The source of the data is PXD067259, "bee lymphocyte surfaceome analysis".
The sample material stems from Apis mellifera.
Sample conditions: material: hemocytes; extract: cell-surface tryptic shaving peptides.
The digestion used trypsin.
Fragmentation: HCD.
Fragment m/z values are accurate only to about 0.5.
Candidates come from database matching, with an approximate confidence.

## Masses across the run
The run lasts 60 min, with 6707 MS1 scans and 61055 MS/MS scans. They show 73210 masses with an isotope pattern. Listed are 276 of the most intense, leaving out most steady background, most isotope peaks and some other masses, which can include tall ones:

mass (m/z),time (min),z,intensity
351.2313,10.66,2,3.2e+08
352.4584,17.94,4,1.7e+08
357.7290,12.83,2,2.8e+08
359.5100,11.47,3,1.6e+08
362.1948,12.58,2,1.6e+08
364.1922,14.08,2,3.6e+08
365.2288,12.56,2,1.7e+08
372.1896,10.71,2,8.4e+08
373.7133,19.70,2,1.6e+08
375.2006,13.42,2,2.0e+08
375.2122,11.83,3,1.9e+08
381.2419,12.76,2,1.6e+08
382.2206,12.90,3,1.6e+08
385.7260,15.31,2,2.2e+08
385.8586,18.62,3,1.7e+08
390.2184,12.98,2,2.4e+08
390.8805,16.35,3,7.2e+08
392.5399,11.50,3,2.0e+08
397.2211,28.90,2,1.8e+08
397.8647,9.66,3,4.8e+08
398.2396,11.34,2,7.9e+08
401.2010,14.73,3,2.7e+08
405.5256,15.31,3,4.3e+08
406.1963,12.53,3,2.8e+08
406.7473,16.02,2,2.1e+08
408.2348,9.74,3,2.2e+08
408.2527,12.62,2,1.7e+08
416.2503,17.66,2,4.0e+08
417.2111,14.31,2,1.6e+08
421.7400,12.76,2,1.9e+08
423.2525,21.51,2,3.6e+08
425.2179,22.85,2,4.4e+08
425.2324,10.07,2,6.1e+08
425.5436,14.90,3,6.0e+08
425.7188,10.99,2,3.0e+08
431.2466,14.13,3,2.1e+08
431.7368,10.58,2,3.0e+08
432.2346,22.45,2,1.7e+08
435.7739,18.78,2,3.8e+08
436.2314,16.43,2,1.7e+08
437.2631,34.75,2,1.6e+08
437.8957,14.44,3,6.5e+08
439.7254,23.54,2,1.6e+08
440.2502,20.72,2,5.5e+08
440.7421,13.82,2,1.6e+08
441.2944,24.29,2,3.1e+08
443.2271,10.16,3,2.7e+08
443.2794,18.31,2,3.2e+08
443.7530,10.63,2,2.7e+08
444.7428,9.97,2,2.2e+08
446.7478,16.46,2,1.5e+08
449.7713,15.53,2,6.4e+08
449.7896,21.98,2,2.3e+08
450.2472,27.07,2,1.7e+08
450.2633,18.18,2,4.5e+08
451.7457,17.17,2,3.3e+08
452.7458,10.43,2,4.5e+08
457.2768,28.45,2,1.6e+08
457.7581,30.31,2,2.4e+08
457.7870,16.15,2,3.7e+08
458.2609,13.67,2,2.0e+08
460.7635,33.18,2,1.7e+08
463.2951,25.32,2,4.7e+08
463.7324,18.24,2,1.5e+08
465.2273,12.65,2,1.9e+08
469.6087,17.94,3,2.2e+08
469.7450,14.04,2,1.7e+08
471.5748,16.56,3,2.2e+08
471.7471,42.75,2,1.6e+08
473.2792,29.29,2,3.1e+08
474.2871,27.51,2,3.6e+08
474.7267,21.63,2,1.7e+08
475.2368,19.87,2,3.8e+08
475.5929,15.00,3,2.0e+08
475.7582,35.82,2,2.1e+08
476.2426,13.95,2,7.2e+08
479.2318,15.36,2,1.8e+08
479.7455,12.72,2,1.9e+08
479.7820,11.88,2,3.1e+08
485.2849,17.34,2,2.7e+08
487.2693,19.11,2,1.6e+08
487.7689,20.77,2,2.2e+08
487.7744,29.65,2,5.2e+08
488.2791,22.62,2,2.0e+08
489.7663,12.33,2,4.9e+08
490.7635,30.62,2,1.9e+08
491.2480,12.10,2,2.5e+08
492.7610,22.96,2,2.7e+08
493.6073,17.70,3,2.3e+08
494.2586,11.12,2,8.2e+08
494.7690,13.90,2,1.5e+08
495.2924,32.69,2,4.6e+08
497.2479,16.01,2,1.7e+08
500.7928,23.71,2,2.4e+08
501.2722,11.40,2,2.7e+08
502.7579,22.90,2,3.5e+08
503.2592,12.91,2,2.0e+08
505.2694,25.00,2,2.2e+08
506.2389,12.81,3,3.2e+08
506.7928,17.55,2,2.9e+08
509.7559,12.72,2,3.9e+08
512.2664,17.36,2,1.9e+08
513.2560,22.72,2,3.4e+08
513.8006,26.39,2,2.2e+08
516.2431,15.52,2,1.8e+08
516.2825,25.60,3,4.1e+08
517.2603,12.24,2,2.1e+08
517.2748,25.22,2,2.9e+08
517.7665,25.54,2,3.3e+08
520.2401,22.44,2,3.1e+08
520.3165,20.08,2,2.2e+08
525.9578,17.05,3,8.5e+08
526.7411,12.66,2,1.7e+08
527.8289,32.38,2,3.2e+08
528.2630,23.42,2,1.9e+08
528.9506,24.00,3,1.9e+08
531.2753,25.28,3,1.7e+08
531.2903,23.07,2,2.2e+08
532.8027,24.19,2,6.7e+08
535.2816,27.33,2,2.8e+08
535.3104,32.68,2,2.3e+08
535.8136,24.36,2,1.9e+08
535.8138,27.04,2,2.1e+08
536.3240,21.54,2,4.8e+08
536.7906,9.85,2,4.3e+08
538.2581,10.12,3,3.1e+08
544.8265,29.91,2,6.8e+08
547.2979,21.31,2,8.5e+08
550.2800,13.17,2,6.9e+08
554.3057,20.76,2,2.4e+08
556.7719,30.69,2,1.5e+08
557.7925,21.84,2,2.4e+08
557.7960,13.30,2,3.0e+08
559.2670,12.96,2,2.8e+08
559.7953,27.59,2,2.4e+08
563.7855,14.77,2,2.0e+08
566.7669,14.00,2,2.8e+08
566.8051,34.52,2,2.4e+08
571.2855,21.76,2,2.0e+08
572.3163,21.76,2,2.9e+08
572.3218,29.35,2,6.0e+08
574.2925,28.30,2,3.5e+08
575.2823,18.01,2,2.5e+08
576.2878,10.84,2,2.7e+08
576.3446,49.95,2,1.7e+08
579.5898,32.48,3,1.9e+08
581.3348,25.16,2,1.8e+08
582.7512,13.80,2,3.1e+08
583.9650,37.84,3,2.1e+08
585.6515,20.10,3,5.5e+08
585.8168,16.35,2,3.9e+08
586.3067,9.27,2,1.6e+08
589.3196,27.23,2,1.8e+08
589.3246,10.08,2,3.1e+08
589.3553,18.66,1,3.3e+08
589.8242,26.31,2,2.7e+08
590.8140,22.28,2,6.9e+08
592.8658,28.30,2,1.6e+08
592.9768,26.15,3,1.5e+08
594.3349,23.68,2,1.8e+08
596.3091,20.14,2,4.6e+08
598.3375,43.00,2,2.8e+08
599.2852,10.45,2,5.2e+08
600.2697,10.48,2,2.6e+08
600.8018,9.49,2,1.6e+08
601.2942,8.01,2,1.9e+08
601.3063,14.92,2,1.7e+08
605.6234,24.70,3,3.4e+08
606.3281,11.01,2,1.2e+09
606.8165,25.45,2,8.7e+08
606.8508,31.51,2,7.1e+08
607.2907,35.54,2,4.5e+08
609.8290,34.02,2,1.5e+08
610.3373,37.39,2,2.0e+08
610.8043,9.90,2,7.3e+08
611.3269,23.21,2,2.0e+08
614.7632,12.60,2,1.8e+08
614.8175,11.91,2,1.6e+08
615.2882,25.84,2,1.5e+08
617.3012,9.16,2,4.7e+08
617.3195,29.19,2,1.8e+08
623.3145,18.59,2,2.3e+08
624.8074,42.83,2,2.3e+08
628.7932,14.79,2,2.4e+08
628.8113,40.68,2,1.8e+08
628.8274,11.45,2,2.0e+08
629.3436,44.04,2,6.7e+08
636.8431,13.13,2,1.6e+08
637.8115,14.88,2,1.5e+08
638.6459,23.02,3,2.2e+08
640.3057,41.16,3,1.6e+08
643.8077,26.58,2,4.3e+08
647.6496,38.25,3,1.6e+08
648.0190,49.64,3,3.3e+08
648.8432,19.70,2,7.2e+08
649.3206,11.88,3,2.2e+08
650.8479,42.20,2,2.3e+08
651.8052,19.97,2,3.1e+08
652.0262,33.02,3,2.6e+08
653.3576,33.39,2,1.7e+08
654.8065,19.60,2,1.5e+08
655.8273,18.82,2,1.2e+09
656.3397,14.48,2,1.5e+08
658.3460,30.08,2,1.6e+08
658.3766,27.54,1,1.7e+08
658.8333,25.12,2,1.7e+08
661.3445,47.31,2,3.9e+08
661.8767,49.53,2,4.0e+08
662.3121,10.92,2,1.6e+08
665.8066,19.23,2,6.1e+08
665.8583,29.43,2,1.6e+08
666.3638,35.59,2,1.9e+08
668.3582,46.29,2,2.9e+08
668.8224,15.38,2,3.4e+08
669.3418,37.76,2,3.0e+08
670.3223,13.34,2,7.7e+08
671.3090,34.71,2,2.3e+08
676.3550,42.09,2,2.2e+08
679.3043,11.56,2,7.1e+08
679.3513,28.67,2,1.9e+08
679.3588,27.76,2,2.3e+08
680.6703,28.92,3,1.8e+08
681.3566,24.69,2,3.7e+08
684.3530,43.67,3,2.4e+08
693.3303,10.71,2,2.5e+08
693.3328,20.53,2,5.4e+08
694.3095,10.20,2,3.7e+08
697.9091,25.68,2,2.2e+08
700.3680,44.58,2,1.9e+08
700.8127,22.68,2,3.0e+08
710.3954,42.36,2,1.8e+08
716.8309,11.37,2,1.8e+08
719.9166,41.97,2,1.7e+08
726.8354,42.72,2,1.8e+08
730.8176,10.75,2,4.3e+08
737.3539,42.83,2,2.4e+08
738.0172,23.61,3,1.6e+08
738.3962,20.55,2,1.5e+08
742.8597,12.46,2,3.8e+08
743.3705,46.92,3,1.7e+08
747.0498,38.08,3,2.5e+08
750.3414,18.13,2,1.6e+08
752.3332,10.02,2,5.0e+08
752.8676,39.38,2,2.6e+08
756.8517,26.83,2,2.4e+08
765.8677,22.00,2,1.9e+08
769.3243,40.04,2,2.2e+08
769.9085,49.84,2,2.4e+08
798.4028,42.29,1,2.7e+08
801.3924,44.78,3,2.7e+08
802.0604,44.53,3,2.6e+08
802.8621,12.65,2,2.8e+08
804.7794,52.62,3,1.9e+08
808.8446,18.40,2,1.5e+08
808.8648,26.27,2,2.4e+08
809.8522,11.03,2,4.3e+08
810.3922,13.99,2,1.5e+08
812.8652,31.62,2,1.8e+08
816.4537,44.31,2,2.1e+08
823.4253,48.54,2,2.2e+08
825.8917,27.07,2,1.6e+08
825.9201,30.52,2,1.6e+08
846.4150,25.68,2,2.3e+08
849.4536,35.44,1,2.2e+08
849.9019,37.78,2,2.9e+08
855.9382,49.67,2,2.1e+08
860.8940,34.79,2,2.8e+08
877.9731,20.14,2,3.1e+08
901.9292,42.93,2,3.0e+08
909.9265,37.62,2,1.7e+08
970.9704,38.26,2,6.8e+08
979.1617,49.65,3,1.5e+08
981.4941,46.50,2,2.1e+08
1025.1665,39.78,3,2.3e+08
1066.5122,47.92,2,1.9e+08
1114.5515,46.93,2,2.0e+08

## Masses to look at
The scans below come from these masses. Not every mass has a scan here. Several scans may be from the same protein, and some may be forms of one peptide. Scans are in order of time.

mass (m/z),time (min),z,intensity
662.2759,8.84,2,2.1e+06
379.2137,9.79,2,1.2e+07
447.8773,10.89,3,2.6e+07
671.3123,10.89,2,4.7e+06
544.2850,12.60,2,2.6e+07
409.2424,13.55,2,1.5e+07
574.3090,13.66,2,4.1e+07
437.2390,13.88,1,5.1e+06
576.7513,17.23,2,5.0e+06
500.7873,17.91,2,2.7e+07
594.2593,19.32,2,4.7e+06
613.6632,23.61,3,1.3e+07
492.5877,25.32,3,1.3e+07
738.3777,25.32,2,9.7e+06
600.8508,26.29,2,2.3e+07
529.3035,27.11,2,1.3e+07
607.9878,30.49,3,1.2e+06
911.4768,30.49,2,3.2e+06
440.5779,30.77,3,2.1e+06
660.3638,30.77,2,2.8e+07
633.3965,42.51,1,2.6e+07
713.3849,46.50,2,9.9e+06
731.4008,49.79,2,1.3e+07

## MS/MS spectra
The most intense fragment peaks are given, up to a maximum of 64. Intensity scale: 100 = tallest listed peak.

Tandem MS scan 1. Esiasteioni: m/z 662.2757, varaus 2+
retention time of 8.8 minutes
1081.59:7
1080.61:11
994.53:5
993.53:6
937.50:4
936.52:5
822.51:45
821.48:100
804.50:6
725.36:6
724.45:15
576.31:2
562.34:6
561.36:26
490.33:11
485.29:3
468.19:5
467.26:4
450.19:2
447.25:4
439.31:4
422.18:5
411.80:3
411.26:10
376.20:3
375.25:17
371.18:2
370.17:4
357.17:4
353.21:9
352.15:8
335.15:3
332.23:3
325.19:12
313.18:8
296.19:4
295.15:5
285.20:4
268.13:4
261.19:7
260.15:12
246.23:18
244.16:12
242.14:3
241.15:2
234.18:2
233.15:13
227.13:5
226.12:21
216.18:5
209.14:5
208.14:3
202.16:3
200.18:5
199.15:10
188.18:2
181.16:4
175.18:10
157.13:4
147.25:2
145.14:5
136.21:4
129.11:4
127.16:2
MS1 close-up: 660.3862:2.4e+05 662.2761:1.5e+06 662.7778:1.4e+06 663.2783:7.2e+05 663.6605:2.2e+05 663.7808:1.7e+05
Peptide call: ENSGDPYADEAR 99%
From: Staphylococcal nuclease domain-containing protein 1 (LOC552259, A0A7M7R8D2)
Fragment annotation: 175.18 y(1) | 246.23 y(2) | 375.25 y(3) | 490.33 y(4) | 561.36 y(5) | 724.45 y(6) | 821.48 y(7) | 411.26 y(7)^2 | 936.52 y(8) | 993.53 y(9) | 1080.61 y(10) | 244.16 b(2) | 157.13 y(1)-18 | 804.50 y(7)-17 | 226.12 b(2)-18 | 313.18 b(3)-18 | 370.17 b(4)-18 | 485.29 b(5)-18 | 216.18 a(2) | 136.21 imm(Y) | 376.20 y(3) 13C | 562.34 y(5) 13C | 725.36 y(6) 13C | 822.51 y(7) 13C | 937.50 y(8) 13C | 994.53 y(9) 13C | 1081.59 y(10) 13C

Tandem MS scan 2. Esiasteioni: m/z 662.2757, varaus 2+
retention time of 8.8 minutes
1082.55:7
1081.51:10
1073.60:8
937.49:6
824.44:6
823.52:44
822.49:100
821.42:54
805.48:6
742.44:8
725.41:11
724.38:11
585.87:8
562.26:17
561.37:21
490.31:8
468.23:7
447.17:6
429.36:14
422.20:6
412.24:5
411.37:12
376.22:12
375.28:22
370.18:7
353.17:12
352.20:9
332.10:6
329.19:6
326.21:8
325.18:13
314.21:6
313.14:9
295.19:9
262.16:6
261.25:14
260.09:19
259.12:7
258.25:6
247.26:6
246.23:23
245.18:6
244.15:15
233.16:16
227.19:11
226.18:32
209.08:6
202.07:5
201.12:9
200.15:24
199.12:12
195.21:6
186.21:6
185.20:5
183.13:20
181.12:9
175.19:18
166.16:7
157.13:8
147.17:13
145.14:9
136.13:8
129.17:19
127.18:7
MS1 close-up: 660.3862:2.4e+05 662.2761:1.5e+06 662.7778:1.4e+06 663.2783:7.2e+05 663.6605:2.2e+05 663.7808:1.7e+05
Same precursor as scan 1 and at about the same time. Shared peaks include scan 1's y(1), y(2), y(3), y(4), y(5), y(6), y(7) and y(7)^2.
Peptide call: ENSGDPYADEAR 99%
From: Staphylococcal nuclease domain-containing protein 1 (LOC552259, A0A7M7R8D2)
Fragment annotation: 175.19 y(1) | 246.23 y(2) | 375.28 y(3) | 490.31 y(4) | 561.37 y(5) | 724.38 y(6) | 821.42 y(7) | 411.37 y(7)^2 | 244.15 b(2) | 157.13 y(1)-18 | 226.18 b(2)-18 | 313.14 b(3)-18 | 370.18 b(4)-18 | 136.13 imm(Y)

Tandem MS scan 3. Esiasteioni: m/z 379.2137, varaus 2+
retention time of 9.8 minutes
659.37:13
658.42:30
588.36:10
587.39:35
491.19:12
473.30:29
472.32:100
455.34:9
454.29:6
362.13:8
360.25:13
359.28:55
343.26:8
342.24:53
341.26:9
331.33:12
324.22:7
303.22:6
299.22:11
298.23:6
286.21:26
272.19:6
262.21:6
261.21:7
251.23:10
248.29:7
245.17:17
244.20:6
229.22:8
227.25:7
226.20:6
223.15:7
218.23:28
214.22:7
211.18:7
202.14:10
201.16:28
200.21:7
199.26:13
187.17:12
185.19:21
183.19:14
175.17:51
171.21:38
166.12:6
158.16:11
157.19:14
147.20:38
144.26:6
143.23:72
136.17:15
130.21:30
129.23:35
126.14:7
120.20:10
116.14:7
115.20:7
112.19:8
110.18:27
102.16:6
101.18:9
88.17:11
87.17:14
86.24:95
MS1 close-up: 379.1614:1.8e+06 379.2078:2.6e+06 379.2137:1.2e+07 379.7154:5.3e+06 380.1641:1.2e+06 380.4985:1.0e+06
Peptide call: VADLPSR 99%
From: Staphylococcal nuclease domain-containing protein 1 (LOC552259, A0A7M7R8D2)
Fragment annotation: 175.17 y(1) | 262.21 y(2) | 359.28 y(3) | 472.32 y(4) | 587.39 y(5) | 658.42 y(6) | 171.21 b(2) | 286.21 b(3) | 157.19 y(1)-18 | 244.20 y(2)-18 | 245.17 y(2)-17 | 341.26 y(3)-18 | 342.24 y(3)-17 | 454.29 y(4)-18 | 455.34 y(4)-17 | 143.23 a(2) | 86.24 imm(L/I) | 360.25 y(3) 13C | 473.30 y(4) 13C | 588.36 y(5) 13C | 659.37 y(6) 13C

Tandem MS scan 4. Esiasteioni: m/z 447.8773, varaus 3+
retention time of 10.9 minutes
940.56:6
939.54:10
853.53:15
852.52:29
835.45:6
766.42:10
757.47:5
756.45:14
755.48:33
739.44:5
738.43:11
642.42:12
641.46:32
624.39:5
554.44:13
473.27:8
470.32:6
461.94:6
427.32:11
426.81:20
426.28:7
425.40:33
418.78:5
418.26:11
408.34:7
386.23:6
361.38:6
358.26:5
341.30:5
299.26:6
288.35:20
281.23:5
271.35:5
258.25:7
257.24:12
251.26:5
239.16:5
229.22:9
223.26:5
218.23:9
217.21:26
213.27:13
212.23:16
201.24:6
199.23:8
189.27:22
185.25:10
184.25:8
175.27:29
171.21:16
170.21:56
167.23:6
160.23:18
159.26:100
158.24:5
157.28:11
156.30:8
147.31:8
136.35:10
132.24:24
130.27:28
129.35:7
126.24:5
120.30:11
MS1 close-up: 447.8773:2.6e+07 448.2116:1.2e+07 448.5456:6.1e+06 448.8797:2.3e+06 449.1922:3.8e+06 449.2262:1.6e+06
Peptide call: WSESPNSEHIR 99%
From: Staphylococcal nuclease domain-containing protein 1 (LOC552259, A0A7M7R8D2)
Fragment annotation: 175.27 y(1) | 288.35 y(2) | 425.40 y(3) | 554.44 y(4) | 641.46 y(5) | 755.48 y(6) | 852.52 y(7) | 426.81 y(7)^2 | 939.54 y(8) | 470.32 y(8)^2 | 157.28 y(1)-18 | 271.35 y(2)-17 | 408.34 y(3)-17 | 624.39 y(5)-17 | 738.43 y(6)-17 | 159.26 imm(W) | 426.28 y(3) 13C | 642.42 y(5) 13C | 739.44 y(6)-17 13C | 756.45 y(6) 13C | 853.53 y(7) 13C | 940.56 y(8) 13C

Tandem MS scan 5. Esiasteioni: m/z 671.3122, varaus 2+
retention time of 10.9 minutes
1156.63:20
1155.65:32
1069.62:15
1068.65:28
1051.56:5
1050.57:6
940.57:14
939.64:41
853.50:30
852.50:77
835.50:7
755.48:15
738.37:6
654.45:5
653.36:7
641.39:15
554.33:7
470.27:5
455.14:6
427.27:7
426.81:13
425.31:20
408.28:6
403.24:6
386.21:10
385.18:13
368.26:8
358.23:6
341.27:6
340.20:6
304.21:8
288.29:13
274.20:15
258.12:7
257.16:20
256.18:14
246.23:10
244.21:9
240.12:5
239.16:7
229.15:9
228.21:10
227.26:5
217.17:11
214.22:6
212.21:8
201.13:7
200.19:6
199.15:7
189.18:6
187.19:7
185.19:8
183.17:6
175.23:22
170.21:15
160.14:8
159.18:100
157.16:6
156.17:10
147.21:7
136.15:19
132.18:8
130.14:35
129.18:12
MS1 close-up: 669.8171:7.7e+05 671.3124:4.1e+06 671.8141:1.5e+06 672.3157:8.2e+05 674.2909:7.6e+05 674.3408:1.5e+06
Same neutral mass as scan 4, at another charge and at about the same time. The peaks in common include that scan's y(3), y(4), y(5), y(6), y(7), y(7)^2, y(8) and y(8)^2.
Peptide call: WSESPNSEHIR 99%
From: Staphylococcal nuclease domain-containing protein 1 (LOC552259, A0A7M7R8D2)
Fragment annotation: 175.23 y(1) | 288.29 y(2) | 425.31 y(3) | 554.33 y(4) | 641.39 y(5) | 755.48 y(6) | 852.50 y(7) | 426.81 y(7)^2 | 939.64 y(8) | 470.27 y(8)^2 | 1068.65 y(9) | 1155.65 y(10) | 274.20 b(2) | 403.24 b(3) | 408.28 y(3)-17 | 738.37 y(6)-17 | 835.50 y(7)-17 | 1050.57 y(9)-18 | 256.18 b(2)-18 | 257.16 b(2)-17 | 385.18 b(3)-18 | 246.23 a(2) | 853.50 y(7) 13C | 940.57 y(8) 13C | 1069.62 y(9) 13C | 1156.63 y(10) 13C

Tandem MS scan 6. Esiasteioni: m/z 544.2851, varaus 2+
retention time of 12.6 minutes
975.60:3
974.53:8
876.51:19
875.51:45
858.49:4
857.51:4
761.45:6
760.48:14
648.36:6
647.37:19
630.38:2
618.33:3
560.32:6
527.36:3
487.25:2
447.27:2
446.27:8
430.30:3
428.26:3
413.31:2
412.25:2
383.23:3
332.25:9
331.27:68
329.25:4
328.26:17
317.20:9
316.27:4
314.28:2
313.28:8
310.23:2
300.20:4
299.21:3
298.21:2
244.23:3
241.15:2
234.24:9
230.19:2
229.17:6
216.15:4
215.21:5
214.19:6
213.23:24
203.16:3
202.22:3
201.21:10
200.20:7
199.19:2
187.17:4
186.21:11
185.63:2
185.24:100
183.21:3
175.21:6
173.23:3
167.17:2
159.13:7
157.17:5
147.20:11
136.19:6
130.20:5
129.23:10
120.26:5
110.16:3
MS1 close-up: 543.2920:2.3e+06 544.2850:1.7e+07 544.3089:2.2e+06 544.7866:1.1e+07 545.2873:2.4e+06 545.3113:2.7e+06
Peptide call: LVDLSNDPSK 99%
From: Staphylococcal nuclease domain-containing protein 1 (LOC552259, A0A7M7R8D2)
Fragment annotation: 147.20 y(1) | 234.24 y(2) | 331.27 y(3) | 446.27 y(4) | 560.32 y(5) | 647.37 y(6) | 760.48 y(7) | 875.51 y(8) | 974.53 y(9) | 213.23 b(2) | 328.26 b(3) | 129.23 y(1)-18 | 313.28 y(3)-18 | 428.26 y(4)-18 | 630.38 y(6)-17 | 857.51 y(8)-18 | 858.49 y(8)-17 | 310.23 b(3)-18 | 185.24 a(2) | 300.20 a(3) | 447.27 y(4) 13C | 648.36 y(6) 13C | 761.45 y(7) 13C | 876.51 y(8) 13C | 975.60 y(9) 13C

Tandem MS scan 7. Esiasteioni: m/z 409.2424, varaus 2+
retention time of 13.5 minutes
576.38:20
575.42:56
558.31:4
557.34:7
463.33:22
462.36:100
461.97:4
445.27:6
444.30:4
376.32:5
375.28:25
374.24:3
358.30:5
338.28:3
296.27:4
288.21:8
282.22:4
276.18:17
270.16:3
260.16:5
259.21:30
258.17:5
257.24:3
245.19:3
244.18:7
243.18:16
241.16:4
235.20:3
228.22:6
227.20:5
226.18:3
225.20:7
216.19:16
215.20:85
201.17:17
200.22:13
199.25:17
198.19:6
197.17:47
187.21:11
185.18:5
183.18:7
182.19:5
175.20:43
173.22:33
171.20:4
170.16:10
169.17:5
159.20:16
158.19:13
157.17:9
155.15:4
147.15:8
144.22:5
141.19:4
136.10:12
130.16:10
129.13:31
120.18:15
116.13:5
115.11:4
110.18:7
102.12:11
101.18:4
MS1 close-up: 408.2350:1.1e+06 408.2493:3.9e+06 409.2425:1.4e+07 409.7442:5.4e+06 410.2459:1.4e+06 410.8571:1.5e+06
Peptide call: EIISVTR 95%
From: Staphylococcal nuclease domain-containing protein 1 (LOC552259, A0A7M7R8D2)
Fragment annotation: 175.20 y(1) | 276.18 y(2) | 375.28 y(3) | 462.36 y(4) | 575.42 y(5) | 243.18 b(2) | 157.17 y(1)-18 | 158.19 y(1)-17 | 258.17 y(2)-18 | 259.21 y(2)-17 | 358.30 y(3)-17 | 444.30 y(4)-18 | 445.27 y(4)-17 | 557.34 y(5)-18 | 225.20 b(2)-18 | 338.28 b(3)-18 | 102.12 a(1) | 215.20 a(2) | 376.32 y(3) 13C | 463.33 y(4) 13C | 576.38 y(5) 13C

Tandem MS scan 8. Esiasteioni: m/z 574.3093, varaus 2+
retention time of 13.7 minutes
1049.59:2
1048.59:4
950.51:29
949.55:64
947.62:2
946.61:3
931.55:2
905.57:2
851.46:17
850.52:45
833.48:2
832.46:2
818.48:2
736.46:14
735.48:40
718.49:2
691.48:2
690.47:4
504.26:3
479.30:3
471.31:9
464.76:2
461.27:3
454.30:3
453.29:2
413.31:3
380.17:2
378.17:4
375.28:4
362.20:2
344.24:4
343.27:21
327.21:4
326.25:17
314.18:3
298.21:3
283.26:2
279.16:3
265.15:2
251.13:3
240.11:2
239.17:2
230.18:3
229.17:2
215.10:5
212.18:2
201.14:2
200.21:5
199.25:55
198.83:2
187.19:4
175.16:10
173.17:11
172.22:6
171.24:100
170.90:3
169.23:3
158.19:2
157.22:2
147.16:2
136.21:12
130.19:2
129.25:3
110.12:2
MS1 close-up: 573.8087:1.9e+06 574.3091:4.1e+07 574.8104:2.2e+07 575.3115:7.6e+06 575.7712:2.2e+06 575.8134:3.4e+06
Peptide call: VVVDYTQPAR 99%
From: Staphylococcal nuclease domain-containing protein 1 (LOC552259, A0A7M7R8D2)
Fragment annotation: 175.16 y(1) | 343.27 y(3) | 471.31 y(4) | 735.48 y(6) | 850.52 y(7) | 949.55 y(8) | 1048.59 y(9) | 199.25 b(2) | 298.21 b(3) | 413.31 b(4) | 157.22 y(1)-18 | 229.17 y(2)-17 | 326.25 y(3)-17 | 453.29 y(4)-18 | 454.30 y(4)-17 | 832.46 y(7)-18 | 931.55 y(8)-18 | 171.24 a(2) | 136.21 imm(Y) | 736.46 y(6) 13C | 851.46 y(7) 13C | 950.51 y(8) 13C | 1049.59 y(9) 13C

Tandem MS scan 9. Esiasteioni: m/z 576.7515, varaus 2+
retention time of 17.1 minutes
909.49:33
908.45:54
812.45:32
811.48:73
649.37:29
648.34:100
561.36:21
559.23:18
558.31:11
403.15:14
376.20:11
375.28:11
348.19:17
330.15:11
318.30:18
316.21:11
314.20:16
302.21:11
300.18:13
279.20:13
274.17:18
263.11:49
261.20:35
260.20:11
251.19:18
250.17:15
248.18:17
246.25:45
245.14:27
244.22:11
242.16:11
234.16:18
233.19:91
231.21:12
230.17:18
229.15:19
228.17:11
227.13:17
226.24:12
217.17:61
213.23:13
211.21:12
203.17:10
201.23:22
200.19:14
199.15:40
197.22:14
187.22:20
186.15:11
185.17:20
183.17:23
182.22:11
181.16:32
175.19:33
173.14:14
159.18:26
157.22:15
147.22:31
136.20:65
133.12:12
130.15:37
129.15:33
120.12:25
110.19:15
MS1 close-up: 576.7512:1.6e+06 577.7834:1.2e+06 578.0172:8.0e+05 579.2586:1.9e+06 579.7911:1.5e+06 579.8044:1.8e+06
Peptide call: DEPYSWEAR 99%
From: Staphylococcal nuclease domain-containing protein 1 (LOC552259, A0A7M7R8D2)
Fragment annotation: 175.19 y(1) | 246.25 y(2) | 375.28 y(3) | 561.36 y(4) | 648.34 y(5) | 811.48 y(6) | 908.45 y(7) | 245.14 b(2) | 157.22 y(1)-18 | 229.15 y(2)-17 | 227.13 b(2)-18 | 217.17 a(2) | 314.20 a(3) | 136.20 imm(Y) | 159.18 imm(W) | 649.37 y(5) 13C | 812.45 y(6) 13C | 909.49 y(7) 13C

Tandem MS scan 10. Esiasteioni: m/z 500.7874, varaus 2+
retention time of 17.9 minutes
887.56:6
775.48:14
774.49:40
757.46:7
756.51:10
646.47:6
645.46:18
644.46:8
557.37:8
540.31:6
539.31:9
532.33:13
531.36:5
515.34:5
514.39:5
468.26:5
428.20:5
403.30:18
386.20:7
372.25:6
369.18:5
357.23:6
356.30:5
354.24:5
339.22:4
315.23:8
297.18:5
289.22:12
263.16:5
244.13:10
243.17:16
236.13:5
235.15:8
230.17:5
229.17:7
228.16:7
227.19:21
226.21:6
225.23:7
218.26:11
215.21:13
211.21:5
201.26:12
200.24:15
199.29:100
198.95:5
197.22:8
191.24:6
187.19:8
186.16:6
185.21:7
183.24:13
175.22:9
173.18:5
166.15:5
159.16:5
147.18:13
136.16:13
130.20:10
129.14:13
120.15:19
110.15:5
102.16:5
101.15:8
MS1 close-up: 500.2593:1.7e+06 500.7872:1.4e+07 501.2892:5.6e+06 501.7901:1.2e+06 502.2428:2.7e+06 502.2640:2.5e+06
Peptide call: LIELENAAK 99%
From: Staphylococcal nuclease domain-containing protein 1 (LOC552259, A0A7M7R8D2)
Fragment annotation: 147.18 y(1) | 218.26 y(2) | 289.22 y(3) | 403.30 y(4) | 532.33 y(5) | 645.46 y(6) | 774.49 y(7) | 887.56 y(8) | 227.19 b(2) | 356.30 b(3) | 129.14 y(1)-18 | 386.20 y(4)-17 | 514.39 y(5)-18 | 515.34 y(5)-17 | 756.51 y(7)-18 | 199.29 a(2) | 646.47 y(6) 13C | 775.48 y(7) 13C

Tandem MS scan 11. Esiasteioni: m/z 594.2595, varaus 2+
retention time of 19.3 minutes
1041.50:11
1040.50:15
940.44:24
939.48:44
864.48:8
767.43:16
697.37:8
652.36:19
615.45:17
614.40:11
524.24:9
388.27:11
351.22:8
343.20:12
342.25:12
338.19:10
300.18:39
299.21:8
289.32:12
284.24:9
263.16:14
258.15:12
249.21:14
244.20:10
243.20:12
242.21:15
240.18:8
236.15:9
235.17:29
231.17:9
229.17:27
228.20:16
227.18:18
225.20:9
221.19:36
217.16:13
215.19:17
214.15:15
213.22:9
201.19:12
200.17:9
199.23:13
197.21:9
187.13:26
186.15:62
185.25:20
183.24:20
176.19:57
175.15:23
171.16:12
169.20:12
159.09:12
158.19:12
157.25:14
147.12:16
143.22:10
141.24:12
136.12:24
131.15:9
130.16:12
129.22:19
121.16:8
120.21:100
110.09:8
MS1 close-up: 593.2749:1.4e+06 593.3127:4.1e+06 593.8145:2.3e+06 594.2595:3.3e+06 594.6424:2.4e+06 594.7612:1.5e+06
Peptide call: FTGDDQWYR 99%
From: Staphylococcal nuclease domain-containing protein 1 (LOC552259, A0A7M7R8D2)
Fragment annotation: 175.15 y(1) | 338.19 y(2) | 524.24 y(3) | 652.36 y(4) | 767.43 y(5) | 939.48 y(7) | 1040.50 y(8) | 249.21 b(2) | 157.25 y(1)-18 | 864.48 y(6)-18 | 231.17 b(2)-18 | 221.19 a(2) | 136.12 imm(Y) | 159.09 imm(W) | 940.44 y(7) 13C | 1041.50 y(8) 13C

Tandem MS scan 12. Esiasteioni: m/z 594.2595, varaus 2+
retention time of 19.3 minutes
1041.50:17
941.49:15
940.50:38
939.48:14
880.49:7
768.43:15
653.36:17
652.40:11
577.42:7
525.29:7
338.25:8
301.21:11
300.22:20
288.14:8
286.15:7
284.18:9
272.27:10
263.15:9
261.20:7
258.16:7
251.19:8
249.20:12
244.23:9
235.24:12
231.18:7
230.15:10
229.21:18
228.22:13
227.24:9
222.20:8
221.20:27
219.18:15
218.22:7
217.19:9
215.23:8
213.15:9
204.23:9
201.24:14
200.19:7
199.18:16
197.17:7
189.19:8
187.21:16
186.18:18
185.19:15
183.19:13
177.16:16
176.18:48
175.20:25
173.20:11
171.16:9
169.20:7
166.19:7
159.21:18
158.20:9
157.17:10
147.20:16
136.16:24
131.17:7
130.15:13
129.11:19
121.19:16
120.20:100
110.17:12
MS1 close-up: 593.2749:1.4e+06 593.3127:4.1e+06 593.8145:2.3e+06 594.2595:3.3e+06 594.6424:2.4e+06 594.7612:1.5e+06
Same precursor as scan 11 and at about the same time. The peaks in common include scan 11's b(2), y(1), y(2), y(4) and y(7).
Peptide call: FTGDDQWYR 99%
From: Staphylococcal nuclease domain-containing protein 1 (LOC552259, A0A7M7R8D2)
Fragment annotation: 175.20 y(1) | 338.25 y(2) | 652.40 y(4) | 939.48 y(7) | 249.20 b(2) | 157.17 y(1)-18 | 288.14 b(3)-18 | 221.20 a(2) | 136.16 imm(Y) | 159.21 imm(W)

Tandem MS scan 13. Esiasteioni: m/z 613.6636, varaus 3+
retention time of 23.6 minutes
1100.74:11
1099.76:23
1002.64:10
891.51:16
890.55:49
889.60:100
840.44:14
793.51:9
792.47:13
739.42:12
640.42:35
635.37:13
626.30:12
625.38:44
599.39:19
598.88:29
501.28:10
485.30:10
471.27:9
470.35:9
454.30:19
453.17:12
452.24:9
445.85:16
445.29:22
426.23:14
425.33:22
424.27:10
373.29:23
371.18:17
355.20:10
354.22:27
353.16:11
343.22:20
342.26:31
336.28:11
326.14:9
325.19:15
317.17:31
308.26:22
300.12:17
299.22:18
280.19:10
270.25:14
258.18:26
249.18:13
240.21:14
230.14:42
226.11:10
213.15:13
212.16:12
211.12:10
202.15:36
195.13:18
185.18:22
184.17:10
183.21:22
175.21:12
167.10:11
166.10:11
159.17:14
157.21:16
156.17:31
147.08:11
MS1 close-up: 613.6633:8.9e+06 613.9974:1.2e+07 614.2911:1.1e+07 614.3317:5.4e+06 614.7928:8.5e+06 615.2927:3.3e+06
Peptide call: QELASNPPLPGAYKPTR 99%
From: Staphylococcal nuclease domain-containing protein 1 (LOC552259, A0A7M7R8D2)
Fragment annotation: 175.21 y(1) | 373.29 y(3) | 501.28 y(4) | 792.47 y(7) | 889.60 y(8) | 445.29 y(8)^2 | 1002.64 y(9) | 1099.76 y(10) | 598.88 y(11)^2 | 258.18 b(2) | 371.18 b(3) | 240.21 b(2)-18 | 353.16 b(3)-18 | 354.22 b(3)-17 | 424.27 b(4)-18 | 425.33 b(4)-17 | 625.38 b(6)-18 | 230.14 a(2) | 626.30 b(6)-18 13C | 890.55 y(8) 13C | 1100.74 y(10) 13C

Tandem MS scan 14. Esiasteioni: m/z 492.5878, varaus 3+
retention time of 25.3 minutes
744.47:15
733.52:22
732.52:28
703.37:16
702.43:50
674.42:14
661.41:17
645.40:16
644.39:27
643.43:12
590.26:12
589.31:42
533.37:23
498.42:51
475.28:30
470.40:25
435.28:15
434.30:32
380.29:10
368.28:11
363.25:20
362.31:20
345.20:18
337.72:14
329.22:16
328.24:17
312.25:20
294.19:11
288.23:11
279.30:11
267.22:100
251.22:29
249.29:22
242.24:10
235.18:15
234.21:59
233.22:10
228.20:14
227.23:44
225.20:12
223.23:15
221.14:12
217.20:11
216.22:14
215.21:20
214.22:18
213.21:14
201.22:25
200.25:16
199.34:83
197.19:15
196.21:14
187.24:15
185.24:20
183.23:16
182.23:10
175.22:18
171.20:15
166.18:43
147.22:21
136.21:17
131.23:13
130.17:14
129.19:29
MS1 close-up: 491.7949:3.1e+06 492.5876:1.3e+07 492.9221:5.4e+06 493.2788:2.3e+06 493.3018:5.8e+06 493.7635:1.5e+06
Peptide call: SSHYNLLQVAESK 99%
From: Staphylococcal nuclease domain-containing protein 1 (LOC552259, A0A7M7R8D2)
Fragment annotation: 147.22 y(1) | 234.21 y(2) | 363.25 y(3) | 434.30 y(4) | 533.37 y(5) | 267.22 y(5)^2 | 661.41 y(6) | 175.22 b(2) | 312.25 b(3) | 475.28 b(4) | 589.31 b(5) | 702.43 b(6) | 129.19 y(1)-18 | 345.20 y(3)-18 | 294.19 b(3)-18 | 136.21 imm(Y) | 590.26 b(5) 13C | 703.37 b(6) 13C

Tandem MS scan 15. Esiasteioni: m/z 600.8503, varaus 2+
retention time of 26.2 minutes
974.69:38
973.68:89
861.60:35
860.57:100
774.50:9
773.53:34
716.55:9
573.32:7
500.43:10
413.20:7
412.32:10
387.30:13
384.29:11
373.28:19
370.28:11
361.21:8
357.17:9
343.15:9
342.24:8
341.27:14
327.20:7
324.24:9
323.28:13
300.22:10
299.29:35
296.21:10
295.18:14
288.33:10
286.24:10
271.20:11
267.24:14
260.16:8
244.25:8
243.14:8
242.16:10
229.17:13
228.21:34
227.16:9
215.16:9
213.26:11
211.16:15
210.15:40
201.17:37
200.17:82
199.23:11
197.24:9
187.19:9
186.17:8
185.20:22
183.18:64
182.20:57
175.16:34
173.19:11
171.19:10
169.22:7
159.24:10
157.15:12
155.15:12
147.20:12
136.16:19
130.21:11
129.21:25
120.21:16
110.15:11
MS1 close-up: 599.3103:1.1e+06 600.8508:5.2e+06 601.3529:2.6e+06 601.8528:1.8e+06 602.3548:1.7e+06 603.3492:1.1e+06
Peptide call: QVISGDTIVIR 99%
From: Staphylococcal nuclease domain-containing protein 1 (LOC552259, A0A7M7R8D2)
Fragment annotation: 175.16 y(1) | 288.33 y(2) | 387.30 y(3) | 500.43 y(4) | 716.55 y(6) | 773.53 y(7) | 860.57 y(8) | 973.68 y(9) | 228.21 b(2) | 341.27 b(3) | 157.15 y(1)-18 | 271.20 y(2)-17 | 370.28 y(3)-17 | 210.15 b(2)-18 | 323.28 b(3)-18 | 200.17 a(2) | 774.50 y(7) 13C | 861.60 y(8) 13C | 974.69 y(9) 13C

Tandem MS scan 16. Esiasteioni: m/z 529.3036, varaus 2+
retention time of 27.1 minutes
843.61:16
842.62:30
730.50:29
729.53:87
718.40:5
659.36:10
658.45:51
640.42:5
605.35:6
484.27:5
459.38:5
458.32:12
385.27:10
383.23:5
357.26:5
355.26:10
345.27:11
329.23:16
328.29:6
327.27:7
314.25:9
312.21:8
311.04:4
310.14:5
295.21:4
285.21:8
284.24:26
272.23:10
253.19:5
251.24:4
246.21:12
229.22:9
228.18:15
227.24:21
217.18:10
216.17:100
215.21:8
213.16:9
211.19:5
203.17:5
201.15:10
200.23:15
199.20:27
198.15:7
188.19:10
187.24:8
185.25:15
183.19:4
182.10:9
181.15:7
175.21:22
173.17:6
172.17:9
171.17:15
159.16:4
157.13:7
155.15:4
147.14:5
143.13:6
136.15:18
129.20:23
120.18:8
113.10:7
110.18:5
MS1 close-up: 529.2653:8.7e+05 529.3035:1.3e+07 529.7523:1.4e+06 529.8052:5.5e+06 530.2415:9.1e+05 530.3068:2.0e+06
Peptide call: TNIAEALVAR 99%
From: Staphylococcal nuclease domain-containing protein 1 (LOC552259, A0A7M7R8D2)
Fragment annotation: 175.21 y(1) | 246.21 y(2) | 345.27 y(3) | 458.32 y(4) | 658.45 y(6) | 729.53 y(7) | 842.62 y(8) | 216.17 b(2) | 329.23 b(3) | 157.13 y(1)-18 | 327.27 y(3)-18 | 640.42 y(6)-18 | 198.15 b(2)-18 | 199.20 b(2)-17 | 312.21 b(3)-17 | 383.23 b(4)-17 | 188.19 a(2) | 459.38 y(4) 13C | 659.36 y(6) 13C | 730.50 y(7) 13C | 843.61 y(8) 13C

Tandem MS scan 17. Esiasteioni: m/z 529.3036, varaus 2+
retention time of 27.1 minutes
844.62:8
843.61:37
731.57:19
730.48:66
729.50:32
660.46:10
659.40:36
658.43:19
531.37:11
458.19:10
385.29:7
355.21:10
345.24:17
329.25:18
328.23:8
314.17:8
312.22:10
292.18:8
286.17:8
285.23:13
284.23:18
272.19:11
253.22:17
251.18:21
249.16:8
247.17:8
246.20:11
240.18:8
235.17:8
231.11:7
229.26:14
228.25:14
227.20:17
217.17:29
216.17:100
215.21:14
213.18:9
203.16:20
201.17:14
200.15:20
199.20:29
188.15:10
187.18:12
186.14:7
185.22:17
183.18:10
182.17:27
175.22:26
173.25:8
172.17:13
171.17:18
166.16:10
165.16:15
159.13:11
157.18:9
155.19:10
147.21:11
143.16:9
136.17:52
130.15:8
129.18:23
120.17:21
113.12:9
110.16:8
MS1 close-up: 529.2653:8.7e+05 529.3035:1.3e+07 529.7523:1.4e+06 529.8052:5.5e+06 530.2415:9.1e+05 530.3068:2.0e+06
The same precursor as scan 16 and at about the same time. Recurring here: that scan's b(2), b(3), y(1), y(2), y(3), y(6) and y(7).
Peptide call: TNIAEALVAR 99%
From: Staphylococcal nuclease domain-containing protein 1 (LOC552259, A0A7M7R8D2)
Fragment annotation: 175.22 y(1) | 246.20 y(2) | 345.24 y(3) | 658.43 y(6) | 729.50 y(7) | 216.17 b(2) | 329.25 b(3) | 157.18 y(1)-18 | 328.23 y(3)-17 | 199.20 b(2)-17 | 312.22 b(3)-17

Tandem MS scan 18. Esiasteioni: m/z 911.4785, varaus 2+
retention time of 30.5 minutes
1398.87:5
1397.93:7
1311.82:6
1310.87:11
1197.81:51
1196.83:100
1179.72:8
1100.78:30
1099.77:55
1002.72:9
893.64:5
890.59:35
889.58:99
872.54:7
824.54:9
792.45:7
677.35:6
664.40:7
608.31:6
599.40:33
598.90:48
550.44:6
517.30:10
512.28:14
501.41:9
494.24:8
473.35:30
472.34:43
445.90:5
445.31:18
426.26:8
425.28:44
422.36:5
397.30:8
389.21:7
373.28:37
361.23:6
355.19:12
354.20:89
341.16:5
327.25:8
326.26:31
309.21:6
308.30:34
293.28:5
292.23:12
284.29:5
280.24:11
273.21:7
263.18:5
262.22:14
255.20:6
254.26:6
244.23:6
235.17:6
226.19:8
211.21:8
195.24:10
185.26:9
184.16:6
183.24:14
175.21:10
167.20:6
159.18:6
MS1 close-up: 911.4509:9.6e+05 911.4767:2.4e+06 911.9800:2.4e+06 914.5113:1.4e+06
Against scan 13, this peptide measures about 17.03 Da lighter. Recurring here: that scan's y(1), y(3), y(4), y(8), y(8)^2, y(9), y(10) and y(11)^2. Moved by the same mass: that scan's b(3) to 354.20.
Peptide call: (pyro)-QELASNPPLPGAYKPTR 99%
From: Staphylococcal nuclease domain-containing protein 1 (LOC552259, A0A7M7R8D2)
Fragment annotation: 175.21 y(1) | 373.28 y(3) | 501.41 y(4) | 664.40 y(5) | 889.58 y(8) | 445.31 y(8)^2 | 1002.72 y(9) | 1099.77 y(10) | 550.44 y(10)^2 | 1196.83 y(11) | 598.90 y(11)^2 | 1310.87 y(12) | 1397.93 y(13) | 354.20 b(3) | 425.28 b(4) | 512.28 b(5) | 824.54 b(16)^2 | 872.54 y(8)-17 | 1179.72 y(11)-17 | 494.24 b(5)-18 | 608.31 b(6)-18 | 326.26 a(3) | 397.30 a(4) | 355.19 b(3) 13C | 426.26 b(4) 13C | 890.59 y(8) 13C | 1100.78 y(10) 13C | 1197.81 y(11) 13C | 1311.82 y(12) 13C | 1398.87 y(13) 13C

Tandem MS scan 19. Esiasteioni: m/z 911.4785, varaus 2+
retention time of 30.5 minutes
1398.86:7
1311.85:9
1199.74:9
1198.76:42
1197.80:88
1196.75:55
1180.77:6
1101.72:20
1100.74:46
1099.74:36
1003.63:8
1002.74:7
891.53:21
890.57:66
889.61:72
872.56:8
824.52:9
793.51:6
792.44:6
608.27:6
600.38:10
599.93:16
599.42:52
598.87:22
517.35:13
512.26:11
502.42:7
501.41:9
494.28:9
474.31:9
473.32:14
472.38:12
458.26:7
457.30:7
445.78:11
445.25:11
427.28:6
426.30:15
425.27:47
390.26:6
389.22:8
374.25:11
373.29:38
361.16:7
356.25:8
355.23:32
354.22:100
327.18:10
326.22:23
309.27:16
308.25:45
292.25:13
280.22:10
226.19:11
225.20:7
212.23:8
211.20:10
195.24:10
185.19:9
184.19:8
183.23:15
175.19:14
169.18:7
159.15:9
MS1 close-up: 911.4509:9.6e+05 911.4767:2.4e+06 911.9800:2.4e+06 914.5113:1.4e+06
Same precursor as scan 18 and at about the same time. Recurring here: that scan's y(3), y(4), y(8), y(8)^2, y(9), y(10), y(11) and y(11)^2.
Peptide call: (pyro)-QELASNPPLPGAYKPTR 99%
From: Staphylococcal nuclease domain-containing protein 1 (LOC552259, A0A7M7R8D2)
Fragment annotation: 175.19 y(1) | 373.29 y(3) | 501.41 y(4) | 889.61 y(8) | 445.25 y(8)^2 | 1002.74 y(9) | 1099.74 y(10) | 1196.75 y(11) | 598.87 y(11)^2 | 354.22 b(3) | 425.27 b(4) | 512.26 b(5) | 824.52 b(16)^2 | 872.56 y(8)-17 | 494.28 b(5)-18 | 608.27 b(6)-18 | 326.22 a(3) | 355.23 b(3) 13C | 374.25 y(3) 13C | 426.30 b(4) 13C

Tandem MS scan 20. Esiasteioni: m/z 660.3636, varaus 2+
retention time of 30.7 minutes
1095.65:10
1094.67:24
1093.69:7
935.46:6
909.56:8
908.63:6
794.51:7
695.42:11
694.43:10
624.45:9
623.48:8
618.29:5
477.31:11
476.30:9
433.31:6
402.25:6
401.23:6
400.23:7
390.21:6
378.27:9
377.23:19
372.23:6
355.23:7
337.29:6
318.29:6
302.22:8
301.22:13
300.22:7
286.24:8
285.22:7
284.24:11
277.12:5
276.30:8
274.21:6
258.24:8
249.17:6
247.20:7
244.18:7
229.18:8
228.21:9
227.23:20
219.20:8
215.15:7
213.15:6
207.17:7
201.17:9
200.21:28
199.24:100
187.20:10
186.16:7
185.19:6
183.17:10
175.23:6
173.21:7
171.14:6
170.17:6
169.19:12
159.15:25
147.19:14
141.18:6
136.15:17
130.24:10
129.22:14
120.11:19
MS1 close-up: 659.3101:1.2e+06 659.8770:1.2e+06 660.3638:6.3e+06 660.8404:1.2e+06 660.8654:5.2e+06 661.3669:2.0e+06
Peptide call: LIGQDVAFVTEK 99%
From: Staphylococcal nuclease domain-containing protein 1 (LOC552259, A0A7M7R8D2)
Fragment annotation: 147.19 y(1) | 276.30 y(2) | 377.23 y(3) | 476.30 y(4) | 623.48 y(5) | 694.43 y(6) | 908.63 y(8) | 1093.69 y(10) | 227.23 b(2) | 284.24 b(3) | 129.22 y(1)-18 | 258.24 y(2)-18 | 199.24 a(2) | 120.11 imm(F)

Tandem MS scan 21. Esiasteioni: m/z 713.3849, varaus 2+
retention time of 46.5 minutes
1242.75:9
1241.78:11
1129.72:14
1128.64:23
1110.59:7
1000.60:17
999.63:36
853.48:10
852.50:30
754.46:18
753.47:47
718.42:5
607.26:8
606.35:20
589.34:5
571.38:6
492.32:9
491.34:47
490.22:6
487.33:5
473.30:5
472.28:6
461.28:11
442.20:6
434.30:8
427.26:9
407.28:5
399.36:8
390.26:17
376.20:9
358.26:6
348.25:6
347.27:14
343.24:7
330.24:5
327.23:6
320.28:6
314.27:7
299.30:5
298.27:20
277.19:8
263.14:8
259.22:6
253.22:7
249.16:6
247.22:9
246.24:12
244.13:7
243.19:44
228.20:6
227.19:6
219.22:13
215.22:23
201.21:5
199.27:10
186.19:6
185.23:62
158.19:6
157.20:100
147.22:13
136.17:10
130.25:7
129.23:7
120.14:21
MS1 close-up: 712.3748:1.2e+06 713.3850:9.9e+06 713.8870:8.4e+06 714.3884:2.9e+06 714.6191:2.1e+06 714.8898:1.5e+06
Peptide call: AIIEFVFDGSTVK 99%
From: Staphylococcal nuclease domain-containing protein 1 (LOC552259, A0A7M7R8D2)
Fragment annotation: 147.22 y(1) | 246.24 y(2) | 347.27 y(3) | 434.30 y(4) | 491.34 y(5) | 606.35 y(6) | 753.47 y(7) | 852.50 y(8) | 999.63 y(9) | 1128.64 y(10) | 1241.78 y(11) | 185.23 b(2) | 298.27 b(3) | 427.26 b(4) | 129.23 y(1)-18 | 228.20 y(2)-18 | 330.24 y(3)-17 | 589.34 y(6)-17 | 1110.59 y(10)-18 | 157.20 a(2) | 399.36 a(4) | 120.14 imm(F) | 492.32 y(5) 13C | 607.26 y(6) 13C | 754.46 y(7) 13C | 853.48 y(8) 13C | 1000.60 y(9) 13C | 1129.72 y(10) 13C | 1242.75 y(11) 13C

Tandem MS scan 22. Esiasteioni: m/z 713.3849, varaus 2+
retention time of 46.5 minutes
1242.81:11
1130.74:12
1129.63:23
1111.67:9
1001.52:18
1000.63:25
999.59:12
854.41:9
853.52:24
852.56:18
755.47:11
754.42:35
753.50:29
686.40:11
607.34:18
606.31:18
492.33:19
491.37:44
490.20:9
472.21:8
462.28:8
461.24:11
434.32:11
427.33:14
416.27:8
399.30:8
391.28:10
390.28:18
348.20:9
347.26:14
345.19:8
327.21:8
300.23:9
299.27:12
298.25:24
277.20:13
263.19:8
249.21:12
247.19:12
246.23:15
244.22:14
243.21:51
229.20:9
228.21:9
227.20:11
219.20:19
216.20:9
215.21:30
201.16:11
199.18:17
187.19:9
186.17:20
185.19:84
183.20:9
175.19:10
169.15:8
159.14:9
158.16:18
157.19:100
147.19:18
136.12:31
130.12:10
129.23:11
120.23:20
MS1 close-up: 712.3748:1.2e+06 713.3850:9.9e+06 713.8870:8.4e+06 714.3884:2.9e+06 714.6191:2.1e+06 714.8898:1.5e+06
The same precursor as scan 21 and at about the same time. The peaks in common include scan 21's y(2), y(3), y(4), y(5), y(6), y(7), y(8) and y(9).
Peptide call: AIIEFVFDGSTVK 99%
From: Staphylococcal nuclease domain-containing protein 1 (LOC552259, A0A7M7R8D2)
Fragment annotation: 147.19 y(1) | 246.23 y(2) | 347.26 y(3) | 434.32 y(4) | 491.37 y(5) | 606.31 y(6) | 753.50 y(7) | 852.56 y(8) | 999.59 y(9) | 185.19 b(2) | 298.25 b(3) | 427.33 b(4) | 129.23 y(1)-18 | 416.27 y(4)-18 | 157.19 a(2) | 399.30 a(4) | 120.23 imm(F) | 492.33 y(5) 13C

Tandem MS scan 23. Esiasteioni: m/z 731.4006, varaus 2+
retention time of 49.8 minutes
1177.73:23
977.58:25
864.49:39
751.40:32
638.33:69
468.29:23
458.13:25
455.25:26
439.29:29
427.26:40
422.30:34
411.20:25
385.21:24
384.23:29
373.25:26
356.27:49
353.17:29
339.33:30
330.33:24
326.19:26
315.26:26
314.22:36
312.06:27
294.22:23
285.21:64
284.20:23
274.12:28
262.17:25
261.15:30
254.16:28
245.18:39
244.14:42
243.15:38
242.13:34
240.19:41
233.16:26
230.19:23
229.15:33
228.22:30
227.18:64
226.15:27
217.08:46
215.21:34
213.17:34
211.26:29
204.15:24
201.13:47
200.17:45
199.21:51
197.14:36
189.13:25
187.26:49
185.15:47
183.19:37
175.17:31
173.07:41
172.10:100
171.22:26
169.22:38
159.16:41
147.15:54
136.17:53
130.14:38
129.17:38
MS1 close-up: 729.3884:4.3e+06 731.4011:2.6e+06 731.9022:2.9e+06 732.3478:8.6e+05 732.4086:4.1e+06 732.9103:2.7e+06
Peptide call: GNIAEILLSEGFAK 99%
From: Staphylococcal nuclease domain-containing protein 1 (LOC552259, A0A7M7R8D2)
Fragment annotation: 147.15 y(1) | 422.30 y(4) | 638.33 y(6) | 751.40 y(7) | 864.49 y(8) | 977.58 y(9) | 1177.73 y(11) | 172.10 b(2) | 285.21 b(3) | 356.27 b(4) | 129.17 y(1)-18 | 468.29 b(5)-17

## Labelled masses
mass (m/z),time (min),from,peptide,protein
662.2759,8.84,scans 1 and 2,ENSGDPYADEAR,Staphylococcal nuclease domain-containing protein 1 (A0A7M7R8D2)
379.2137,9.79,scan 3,VADLPSR,Staphylococcal nuclease domain-containing protein 1 (A0A7M7R8D2)
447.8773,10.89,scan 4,WSESPNSEHIR,Staphylococcal nuclease domain-containing protein 1 (A0A7M7R8D2)
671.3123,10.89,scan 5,WSESPNSEHIR,Staphylococcal nuclease domain-containing protein 1 (A0A7M7R8D2)
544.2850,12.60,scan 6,LVDLSNDPSK,Staphylococcal nuclease domain-containing protein 1 (A0A7M7R8D2)
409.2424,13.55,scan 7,EIISVTR,Staphylococcal nuclease domain-containing protein 1 (A0A7M7R8D2)
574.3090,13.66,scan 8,VVVDYTQPAR,Staphylococcal nuclease domain-containing protein 1 (A0A7M7R8D2)
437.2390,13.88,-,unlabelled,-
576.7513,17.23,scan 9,DEPYSWEAR,Staphylococcal nuclease domain-containing protein 1 (A0A7M7R8D2)
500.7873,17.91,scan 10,LIELENAAK,Staphylococcal nuclease domain-containing protein 1 (A0A7M7R8D2)
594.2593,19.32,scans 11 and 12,FTGDDQWYR,Staphylococcal nuclease domain-containing protein 1 (A0A7M7R8D2)
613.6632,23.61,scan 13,QELASNPPLPGAYKPTR,Staphylococcal nuclease domain-containing protein 1 (A0A7M7R8D2)
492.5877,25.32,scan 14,SSHYNLLQVAESK,Staphylococcal nuclease domain-containing protein 1 (A0A7M7R8D2)
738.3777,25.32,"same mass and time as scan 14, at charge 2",SSHYNLLQVAESK,Staphylococcal nuclease domain-containing protein 1 (A0A7M7R8D2)
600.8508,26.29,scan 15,QVISGDTIVIR,Staphylococcal nuclease domain-containing protein 1 (A0A7M7R8D2)
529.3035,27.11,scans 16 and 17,TNIAEALVAR,Staphylococcal nuclease domain-containing protein 1 (A0A7M7R8D2)
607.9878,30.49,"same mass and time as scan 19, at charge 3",(pyro)-QELASNPPLPGAYKPTR,Staphylococcal nuclease domain-containing protein 1 (A0A7M7R8D2)
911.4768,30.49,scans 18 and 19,(pyro)-QELASNPPLPGAYKPTR,Staphylococcal nuclease domain-containing protein 1 (A0A7M7R8D2)
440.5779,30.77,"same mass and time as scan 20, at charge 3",LIGQDVAFVTEK,Staphylococcal nuclease domain-containing protein 1 (A0A7M7R8D2)
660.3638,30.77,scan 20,LIGQDVAFVTEK,Staphylococcal nuclease domain-containing protein 1 (A0A7M7R8D2)
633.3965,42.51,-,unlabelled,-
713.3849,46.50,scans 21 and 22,AIIEFVFDGSTVK,Staphylococcal nuclease domain-containing protein 1 (A0A7M7R8D2)
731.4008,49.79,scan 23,GNIAEILLSEGFAK,Staphylococcal nuclease domain-containing protein 1 (A0A7M7R8D2)

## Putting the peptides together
- Scans 1, 2, 3, 4, 5, 6, 7, 8, 9, 10, 11, 12, 13, 14, 15, 16, 17, 18, 19, 20, 21, 22 and 23: 16 peptides of Staphylococcal nuclease domain-containing protein 1 (LOC552259, A0A7M7R8D2). These scans cover residues 17-27, 64-72, 79-90, 138-146, 153-163, 186-198, 226-237, 270-283, 404-413, 429-438, 454-466, 485-494, 701-717, 725-733 and 755-768 of its 892 residues.